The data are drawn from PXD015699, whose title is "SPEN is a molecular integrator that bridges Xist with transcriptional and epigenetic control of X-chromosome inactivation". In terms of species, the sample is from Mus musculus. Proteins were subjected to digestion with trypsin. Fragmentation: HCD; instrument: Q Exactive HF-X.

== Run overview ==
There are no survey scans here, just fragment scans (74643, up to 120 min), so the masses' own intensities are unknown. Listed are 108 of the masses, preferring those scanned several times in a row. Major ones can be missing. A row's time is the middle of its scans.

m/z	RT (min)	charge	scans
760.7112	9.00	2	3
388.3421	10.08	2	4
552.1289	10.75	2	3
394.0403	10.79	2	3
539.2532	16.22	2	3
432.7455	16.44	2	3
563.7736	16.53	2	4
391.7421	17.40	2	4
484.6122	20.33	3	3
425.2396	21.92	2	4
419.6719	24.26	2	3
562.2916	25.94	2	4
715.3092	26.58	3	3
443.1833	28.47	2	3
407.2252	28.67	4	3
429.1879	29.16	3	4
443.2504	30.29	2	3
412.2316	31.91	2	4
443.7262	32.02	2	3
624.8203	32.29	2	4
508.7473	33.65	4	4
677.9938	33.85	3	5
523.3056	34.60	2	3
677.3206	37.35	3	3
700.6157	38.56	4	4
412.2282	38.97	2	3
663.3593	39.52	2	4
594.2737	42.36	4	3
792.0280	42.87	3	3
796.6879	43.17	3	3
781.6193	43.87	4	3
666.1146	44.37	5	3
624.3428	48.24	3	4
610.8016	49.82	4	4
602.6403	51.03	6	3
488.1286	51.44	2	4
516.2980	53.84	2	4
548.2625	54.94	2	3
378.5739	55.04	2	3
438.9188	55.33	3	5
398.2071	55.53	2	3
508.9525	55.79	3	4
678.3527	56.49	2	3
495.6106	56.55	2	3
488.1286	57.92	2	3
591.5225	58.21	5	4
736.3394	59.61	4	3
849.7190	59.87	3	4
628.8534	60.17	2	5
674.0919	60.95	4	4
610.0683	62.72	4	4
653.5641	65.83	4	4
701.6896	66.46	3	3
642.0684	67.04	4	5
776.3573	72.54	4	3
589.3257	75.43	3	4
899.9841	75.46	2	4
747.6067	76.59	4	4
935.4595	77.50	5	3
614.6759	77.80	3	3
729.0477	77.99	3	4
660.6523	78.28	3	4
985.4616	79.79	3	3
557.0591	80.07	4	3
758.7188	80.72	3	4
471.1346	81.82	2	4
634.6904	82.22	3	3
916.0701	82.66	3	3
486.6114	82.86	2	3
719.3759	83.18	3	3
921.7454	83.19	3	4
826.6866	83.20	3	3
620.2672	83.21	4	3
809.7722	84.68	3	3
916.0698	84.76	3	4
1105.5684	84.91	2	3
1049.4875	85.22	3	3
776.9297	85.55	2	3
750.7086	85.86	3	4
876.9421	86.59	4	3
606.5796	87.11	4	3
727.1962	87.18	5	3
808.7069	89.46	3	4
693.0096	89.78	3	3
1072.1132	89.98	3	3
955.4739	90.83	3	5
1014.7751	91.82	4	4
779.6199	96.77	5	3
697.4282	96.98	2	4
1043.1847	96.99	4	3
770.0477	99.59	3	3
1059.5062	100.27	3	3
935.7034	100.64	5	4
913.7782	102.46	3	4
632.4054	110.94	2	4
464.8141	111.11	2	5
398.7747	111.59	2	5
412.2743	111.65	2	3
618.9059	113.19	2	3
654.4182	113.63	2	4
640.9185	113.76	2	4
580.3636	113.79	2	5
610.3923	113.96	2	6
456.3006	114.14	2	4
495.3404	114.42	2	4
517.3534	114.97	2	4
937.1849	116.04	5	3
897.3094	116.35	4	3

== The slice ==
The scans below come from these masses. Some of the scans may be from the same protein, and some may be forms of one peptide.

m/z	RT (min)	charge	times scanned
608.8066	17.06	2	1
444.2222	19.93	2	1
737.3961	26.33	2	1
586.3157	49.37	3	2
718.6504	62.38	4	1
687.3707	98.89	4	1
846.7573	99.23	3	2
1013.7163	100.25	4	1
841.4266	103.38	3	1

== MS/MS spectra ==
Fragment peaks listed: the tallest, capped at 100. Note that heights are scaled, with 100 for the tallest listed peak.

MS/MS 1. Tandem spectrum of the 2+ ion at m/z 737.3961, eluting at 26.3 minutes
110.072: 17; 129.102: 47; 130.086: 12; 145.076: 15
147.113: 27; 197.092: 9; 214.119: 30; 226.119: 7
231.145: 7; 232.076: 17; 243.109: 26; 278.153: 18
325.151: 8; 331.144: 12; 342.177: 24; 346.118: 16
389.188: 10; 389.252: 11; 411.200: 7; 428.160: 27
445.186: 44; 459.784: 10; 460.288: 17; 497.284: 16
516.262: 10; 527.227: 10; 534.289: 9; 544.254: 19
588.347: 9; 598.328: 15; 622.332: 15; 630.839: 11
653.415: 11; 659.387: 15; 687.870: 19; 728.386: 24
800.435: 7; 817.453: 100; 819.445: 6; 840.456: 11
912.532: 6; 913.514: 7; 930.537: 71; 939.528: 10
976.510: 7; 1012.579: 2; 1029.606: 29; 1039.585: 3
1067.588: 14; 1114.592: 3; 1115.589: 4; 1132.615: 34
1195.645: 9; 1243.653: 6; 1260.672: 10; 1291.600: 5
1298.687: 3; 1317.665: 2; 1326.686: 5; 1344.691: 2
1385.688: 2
Peak labels: y1 +K 147.11; y3 +NK 389.25; y4 +A 460.29; y5 +Q 588.35; y6 +A 659.39; y8 +GT 817.45; y9 +I 930.54; y10 +V 1029.61; y11 +C 1132.62; y12 +Q 1260.67; y12^2+ 630.84; b2 +VN 214.12; b3 +Q 342.18; b4 +C 445.19; b5 +V 544.25; y1-H2O 129.10; y1-NH3 130.09; y9-H2O 912.53; y9-NH3 913.51; y10-NH3 1012.58; y11-NH3 1115.59; y12-NH3 1243.65; y12-NH3^2+ 622.33; b2-NH3 197.09; b3-NH3 325.15; b4-NH3 428.16; b5-NH3 527.23; a5 516.26; p-H2O^2+ 728.39; int QC 232.08; int NQ 243.11; int QCV 331.14; int NQC 346.12
Call: VNQCVIGTAQANKK - 99%
Protein: Kinesin-like protein KIFC1 (Kifc1, Q9QWT9)

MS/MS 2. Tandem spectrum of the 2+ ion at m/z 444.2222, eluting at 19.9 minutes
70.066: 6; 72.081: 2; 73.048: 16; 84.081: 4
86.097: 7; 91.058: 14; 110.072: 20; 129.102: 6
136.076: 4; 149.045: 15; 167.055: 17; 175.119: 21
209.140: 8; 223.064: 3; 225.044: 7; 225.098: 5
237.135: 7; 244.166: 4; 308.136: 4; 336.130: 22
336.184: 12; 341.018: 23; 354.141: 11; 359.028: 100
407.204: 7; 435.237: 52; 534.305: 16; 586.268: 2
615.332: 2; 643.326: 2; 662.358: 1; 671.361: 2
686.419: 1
Peak labels: y1 +R 175.12; y3 +PY 435.24; y4 +V 534.31; y5 +H 671.36; y5^2+ 336.18; b3 +ESH 354.14; b3-H2O 336.13; P immonium 70.07; V immonium 72.08; H immonium 110.07; Y immonium 136.08
Call: ESHVPYR - 99%
Protein: Kinesin-like protein KIFC1 (Kifc1, Q9QWT9)

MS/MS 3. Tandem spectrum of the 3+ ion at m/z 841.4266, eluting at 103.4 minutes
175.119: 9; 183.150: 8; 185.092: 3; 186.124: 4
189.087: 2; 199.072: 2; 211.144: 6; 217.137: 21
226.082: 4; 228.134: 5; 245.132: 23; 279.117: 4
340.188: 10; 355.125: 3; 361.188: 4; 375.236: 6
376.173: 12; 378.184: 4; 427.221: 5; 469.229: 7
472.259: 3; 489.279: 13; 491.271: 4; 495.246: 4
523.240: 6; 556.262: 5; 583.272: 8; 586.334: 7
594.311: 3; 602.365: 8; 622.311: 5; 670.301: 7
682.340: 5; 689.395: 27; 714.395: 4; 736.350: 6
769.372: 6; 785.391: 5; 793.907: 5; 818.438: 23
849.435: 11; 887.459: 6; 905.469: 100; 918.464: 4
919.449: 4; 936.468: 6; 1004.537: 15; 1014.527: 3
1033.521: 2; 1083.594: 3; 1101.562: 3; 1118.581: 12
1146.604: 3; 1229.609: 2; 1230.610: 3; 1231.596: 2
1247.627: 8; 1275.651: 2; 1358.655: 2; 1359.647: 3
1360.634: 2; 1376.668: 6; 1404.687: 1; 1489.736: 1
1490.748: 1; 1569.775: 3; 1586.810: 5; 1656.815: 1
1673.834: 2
Peak labels: y1 +R 175.12; y3 +SL 375.24; y4 +N 489.28; y5 +L 602.37; y6 +S 689.40; y7 +E 818.44; y8 +S 905.47; y9 +V 1004.54; y10 +N 1118.58; y11 +E 1247.63; y12 +E 1376.67; y13 +L 1489.74; y14 +P 1586.81; y14^2+ 793.91; y15 +S 1673.83; b2 +ML 245.13; b3 +M 376.17; b4 +F 523.24; b5 +V 622.31; b6 +N 736.35; b7 +I 849.44; b8 +S 936.47; b9 +P 1033.52; b10 +L 1146.60; b11 +E 1275.65; b12 +E 1404.69; y8-H2O 887.46; y10-NH3 1101.56; y11-H2O 1229.61; y11-NH3 1230.61; y12-H2O 1358.66; y12-NH3 1359.65; y14-NH3 1569.78; y14-NH3^2+ 785.39; y15-NH3 1656.82; b8-H2O 918.46; b8-NH3 919.45; a2 217.14; a4 495.25; a5 594.31; int PL-CO 183.15; int SP 185.09; int PL 211.14; int NI 228.13; int MF 279.12; int PLE 340.19; int FVN 361.19; int MFV 378.18; int SPLE 427.22; int PLEE 469.23; int LMFV 491.27; int PLEEN 583.27; int PLEENV 682.34; y13 M+1 1490.75
Call: MLMFVNISPLEENVSESLNSLR - 99%
Protein: Kinesin-like protein KIFC1 (Kifc1, Q9QWT9)

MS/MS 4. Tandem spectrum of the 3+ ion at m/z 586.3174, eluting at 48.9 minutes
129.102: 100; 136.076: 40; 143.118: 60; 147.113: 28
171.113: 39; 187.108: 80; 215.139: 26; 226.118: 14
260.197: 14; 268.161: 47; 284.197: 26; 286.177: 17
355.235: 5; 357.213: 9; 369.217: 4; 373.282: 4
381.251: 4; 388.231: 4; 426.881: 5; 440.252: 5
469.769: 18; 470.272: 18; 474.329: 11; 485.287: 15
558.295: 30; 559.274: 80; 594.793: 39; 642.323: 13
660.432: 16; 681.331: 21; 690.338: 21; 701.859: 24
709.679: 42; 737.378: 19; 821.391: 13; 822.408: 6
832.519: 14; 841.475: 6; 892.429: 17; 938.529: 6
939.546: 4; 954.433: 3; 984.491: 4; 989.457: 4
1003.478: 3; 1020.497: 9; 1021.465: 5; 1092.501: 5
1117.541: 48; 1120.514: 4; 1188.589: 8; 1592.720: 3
Peak labels: y1 +K 147.11; y7 821.39; y8 +A 892.43; y9 +Q 1020.50; y10 +P 1117.54; y10^2+ 559.27; y11 +A 1188.59; y11^2+ 594.79; y13^2+ +TL 701.86; y14^2+ +A 737.38; b2 +GI 171.11; b3 +L 284.20; b4 +A 355.24; y1-H2O 129.10; y12-H2O^2+ 642.32; a2 143.12; int TL 215.14; int PQ 226.12; int LAT 286.18; int ATLA 357.21
Call: GILATLAPQAGSRENMK - 99%
Protein: Telomerase-binding protein EST1A (Smg6, P61406)
Likely co-fragmented peptide: KIVASSHDHGYTTLATSVTLLK, 4+, precursor 586.32. Ions: y2 260.20; y3 373.28; y4 474.33; y6 660.43; y8 832.52

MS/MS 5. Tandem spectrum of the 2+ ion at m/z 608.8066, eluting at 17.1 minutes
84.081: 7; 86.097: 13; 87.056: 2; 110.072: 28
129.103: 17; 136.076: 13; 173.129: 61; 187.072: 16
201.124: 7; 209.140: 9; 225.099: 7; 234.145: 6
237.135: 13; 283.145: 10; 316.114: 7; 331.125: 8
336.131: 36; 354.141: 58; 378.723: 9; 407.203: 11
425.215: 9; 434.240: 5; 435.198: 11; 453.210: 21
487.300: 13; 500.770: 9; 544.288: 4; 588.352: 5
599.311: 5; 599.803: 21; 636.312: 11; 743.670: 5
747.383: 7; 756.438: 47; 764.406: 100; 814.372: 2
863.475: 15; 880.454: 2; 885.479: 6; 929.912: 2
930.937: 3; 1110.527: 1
Compared with scan 2, this peptide measures about 329.17 Da heavier. The peaks in common include scan 2's b3. Moved by the same mass, divided by the ion's charge: that scan's y3 to 764.41 (y6 here), y4 to 863.48 (y7 here), y5^2+ to 500.77 (y8^2+ here).
Peak labels: y2 +SK 234.15; y6 764.41; y7 +V 863.48; y8^2+ +H 500.77; y9^2+ +S 544.29; b3 +ESH 354.14; b4 +V 453.21; y1-H2O 129.10; y6-NH3 747.38; b3-H2O 336.13; b4-H2O 435.20; a4 425.22; p-H2O^2+ 599.80; int HV-CO 209.14; int SH 225.10; int HV 237.14; K-NH3 immonium 84.08; N immonium 87.06; H immonium 110.07; Y immonium 136.08
Call: ESHVPYRNSK - 99%
Protein: Kinesin-like protein KIFC1 (Kifc1, Q9QWT9)

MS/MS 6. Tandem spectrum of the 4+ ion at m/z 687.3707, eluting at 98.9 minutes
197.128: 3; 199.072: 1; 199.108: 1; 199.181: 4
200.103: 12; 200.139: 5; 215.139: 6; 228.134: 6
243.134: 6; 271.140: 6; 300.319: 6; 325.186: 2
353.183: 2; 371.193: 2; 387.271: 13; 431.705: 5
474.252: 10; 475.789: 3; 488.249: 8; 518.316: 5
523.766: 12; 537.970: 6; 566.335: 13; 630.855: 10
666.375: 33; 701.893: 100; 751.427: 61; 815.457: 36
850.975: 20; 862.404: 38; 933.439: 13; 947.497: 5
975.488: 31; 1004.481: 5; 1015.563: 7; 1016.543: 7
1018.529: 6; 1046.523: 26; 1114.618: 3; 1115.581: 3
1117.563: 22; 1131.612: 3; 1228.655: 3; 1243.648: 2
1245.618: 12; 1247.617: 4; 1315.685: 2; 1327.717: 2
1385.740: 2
Peak labels: y3 +LVR 387.27; y9^2+ 566.34; y10^2+ +E 630.86; y11^2+ +A 666.38; y12^2+ +A 701.89; y13^2+ +V 751.43; y14^2+ +Q 815.46; y15^2+ +A 850.98; b2 +LE 243.13; b7 862.40; b7^2+ 431.71; b8 +L 975.49; b8^2+ 488.25; b9 +A 1046.52; b9^2+ 523.77; b10 +A 1117.56; b11 +Q 1245.62; y8-NH3 1015.56; y12-NH3 1385.74; a2 215.14; a8 947.50; a9 1018.53; int AQ 200.10; int QV-CO 200.14; int QV 228.13; int AAQ 271.14; int DALA 371.19
Call: LENRYDALAAQVAAEVQFVRDLVR - 90%
Protein: Death-associated protein kinase 3 (Dapk3, O54784)

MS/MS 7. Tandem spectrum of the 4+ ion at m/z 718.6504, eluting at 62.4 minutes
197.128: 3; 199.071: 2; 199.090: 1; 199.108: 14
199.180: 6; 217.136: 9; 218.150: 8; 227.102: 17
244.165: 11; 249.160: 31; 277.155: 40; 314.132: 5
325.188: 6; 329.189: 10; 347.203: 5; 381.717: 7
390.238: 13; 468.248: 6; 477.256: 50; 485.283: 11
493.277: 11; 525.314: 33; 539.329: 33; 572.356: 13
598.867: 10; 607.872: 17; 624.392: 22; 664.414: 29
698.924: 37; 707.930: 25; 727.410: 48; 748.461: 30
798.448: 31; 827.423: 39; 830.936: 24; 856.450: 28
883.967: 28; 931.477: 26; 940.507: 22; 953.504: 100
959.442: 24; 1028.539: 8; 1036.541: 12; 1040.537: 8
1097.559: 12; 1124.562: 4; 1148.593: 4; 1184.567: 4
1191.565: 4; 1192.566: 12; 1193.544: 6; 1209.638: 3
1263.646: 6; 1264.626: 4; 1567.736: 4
Peak labels: y3 +GPR 329.19; y5 +PL 539.33; y7 +ST 727.41; y8 +E 856.45; y9 +P 953.50; y9^2+ 477.26; y10 +S 1040.54; y11 +G 1097.56; b11^2+ 572.36; b12^2+ +A 607.87; b13^2+ +L 664.41; b14^2+ +S 707.93; y9-H2O^2+ 468.25; b12-H2O^2+ 598.87; b14-H2O^2+ 698.92; b15-H2O^2+ 748.46; int TP 199.11; int PE 227.10; int SPE 314.13
Call: GR[Methyl]GILILPAHTALSVSSSGSPESTPLGPR - 30%
Protein: Telomerase-binding protein EST1A (Smg6, P61406), if the peptide is right

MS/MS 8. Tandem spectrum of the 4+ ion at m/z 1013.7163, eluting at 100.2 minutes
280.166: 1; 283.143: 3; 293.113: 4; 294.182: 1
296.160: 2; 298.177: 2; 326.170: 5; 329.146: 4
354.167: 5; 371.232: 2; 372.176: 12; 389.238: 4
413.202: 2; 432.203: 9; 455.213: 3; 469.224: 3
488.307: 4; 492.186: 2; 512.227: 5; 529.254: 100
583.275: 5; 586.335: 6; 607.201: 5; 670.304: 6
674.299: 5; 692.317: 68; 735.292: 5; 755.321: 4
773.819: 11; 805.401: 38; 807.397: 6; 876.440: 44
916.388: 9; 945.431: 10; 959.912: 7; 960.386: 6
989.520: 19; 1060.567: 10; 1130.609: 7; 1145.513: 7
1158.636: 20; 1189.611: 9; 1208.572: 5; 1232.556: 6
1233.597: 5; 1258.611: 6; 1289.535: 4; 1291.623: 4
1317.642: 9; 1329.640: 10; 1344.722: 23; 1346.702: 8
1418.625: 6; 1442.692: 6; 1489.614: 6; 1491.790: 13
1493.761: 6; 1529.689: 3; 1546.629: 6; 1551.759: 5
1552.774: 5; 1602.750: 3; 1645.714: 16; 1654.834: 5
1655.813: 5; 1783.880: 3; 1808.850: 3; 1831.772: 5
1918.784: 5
Peak labels: y4 432.20; y5 +P 529.25; y6 +Y 692.32; y7 +I 805.40; y8 +A 876.44; y9 +L 989.52; y10 +A 1060.57; y11 +E 1189.61; y12 +Q 1317.64; y14 +SF 1551.76; y16 +EQ 1808.85; b5 492.19; b6 +D 607.20; b7 +K 735.29; b9 +PI 945.43; b12 +DND 1289.54; b14 +AE 1489.61; b15 +G 1546.63; b15^2+ 773.82; b16 +V 1645.71; b17 +W 1831.77; b17^2+ 916.39; b18 +S 1918.78; b18^2+ 959.91; y5-NH3 512.23; int PID 326.17; int QEA 329.15; int SPDI 413.20; int PDIE 455.21; int PDIEQ 583.28; int PDIEQS 670.30; y14 M+1 1552.77
Call: MSDSADKPIDNDAEGVWSPDIEQSFQEALAIYPPCGR - 99%
Protein: Transcriptional enhancer factor TEF-1 (Tead1, P30051)
Likely co-fragmented peptide: EIEYFWSNIEQVVEIK, 2+, precursor 1013.51. Ions: b3 372.18; y3 389.24; y4 488.31; y10 1158.64; y11 1344.72; y12 1491.79; y13 1654.83; y14 1783.88

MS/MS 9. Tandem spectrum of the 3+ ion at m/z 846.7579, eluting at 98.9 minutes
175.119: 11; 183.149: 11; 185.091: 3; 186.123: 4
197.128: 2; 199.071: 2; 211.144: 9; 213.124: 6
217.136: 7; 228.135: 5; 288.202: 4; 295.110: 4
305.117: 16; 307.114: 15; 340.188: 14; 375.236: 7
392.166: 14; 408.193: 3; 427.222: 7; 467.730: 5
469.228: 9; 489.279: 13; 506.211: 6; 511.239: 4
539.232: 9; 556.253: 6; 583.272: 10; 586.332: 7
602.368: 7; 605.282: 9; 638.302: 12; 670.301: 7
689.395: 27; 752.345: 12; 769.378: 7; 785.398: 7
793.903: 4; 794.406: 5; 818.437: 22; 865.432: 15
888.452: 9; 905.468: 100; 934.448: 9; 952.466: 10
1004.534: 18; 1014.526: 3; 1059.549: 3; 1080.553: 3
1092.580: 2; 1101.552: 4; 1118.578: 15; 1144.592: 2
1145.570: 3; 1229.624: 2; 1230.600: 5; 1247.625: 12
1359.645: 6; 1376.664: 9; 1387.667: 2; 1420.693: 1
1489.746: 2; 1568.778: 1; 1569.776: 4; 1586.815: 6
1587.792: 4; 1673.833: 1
Compared with scan 3, the neutral mass is about 15.99 Da heavier. The peaks in common include scan 3's y9, y10, y11, y12, y13, y14, y14^2+ and y15. Shifted by that mass: scan 3's b3 to 392.17, b4 to 539.23, b5 to 638.30, b6 to 752.35, b7 to 865.43.
Peak labels: y1 +R 175.12; y2 +L 288.20; y3 +S 375.24; y4 +N 489.28; y5 +L 602.37; y6 +S 689.40; y7 +E 818.44; y8 +S 905.47; y9 +V 1004.53; y10 +N 1118.58; y11 +E 1247.63; y12 +E 1376.66; y13 +L 1489.75; y14 +P 1586.82; y14^2+ 793.90; y15 +S 1673.83; b3 +MLM[Oxidation] 392.17; b4 +F 539.23; b5 +V 638.30; b6 +N 752.35; b7 +I 865.43; b8 +S 952.47; b12 1420.69; y8-NH3 888.45; y10-NH3 1101.55; y11-H2O 1229.62; y11-NH3 1230.60; y12-NH3 1359.65; y14-H2O 1568.78; y14-NH3 1569.78; y14-NH3^2+ 785.40; b8-H2O 934.45; b10-H2O 1144.59; b10-NH3 1145.57; a2 217.14; a4 511.24; int PL-CO 183.15; int SP 185.09; int PL 211.14; int NI 228.14; int M[Oxidation]F 295.11; int PLE 340.19; int LM[Oxidation]F 408.19; int SPLE 427.22; int PLEE 469.23; int PLEEN 583.27; y14^2+ M+1 794.41
Call: MLM[Oxidation]FVNISPLEENVSESLNSLR - 65%; alternatively M[Oxidation]LMFVNISPLEENVSESLNSLR - 30%
Protein: Kinesin-like protein KIFC1 (Kifc1, Q9QWT9)

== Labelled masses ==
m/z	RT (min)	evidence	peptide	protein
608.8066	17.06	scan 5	ESHVPYRNSK	Kifc1
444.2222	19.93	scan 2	ESHVPYR	Kifc1
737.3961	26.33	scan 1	VNQCVIGTAQANKK	Kifc1
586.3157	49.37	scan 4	GILATLAPQAGSRENMK	Smg6
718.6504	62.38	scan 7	GR[Methyl]GILILPAHTALSVSSSGSPESTPLGPR (only a guess)	Smg6, if the peptide is right
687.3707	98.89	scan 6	LENRYDALAAQVAAEVQFVRDLVR	Dapk3
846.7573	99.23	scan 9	MLM[Oxidation]FVNISPLEENVSESLNSLR (site uncertain)	Kifc1
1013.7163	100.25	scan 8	MSDSADKPIDNDAEGVWSPDIEQSFQEALAIYPPCGR	Tead1
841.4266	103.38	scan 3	MLMFVNISPLEENVSESLNSLR	Kifc1

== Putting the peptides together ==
- Scans 1, 2, 3, 5 and 9: 4 peptides of Kinesin-like protein KIFC1 (Kifc1, Q9QWT9). These scans cover residues 611-620, 635-656 and 661-674 of its 674 residues.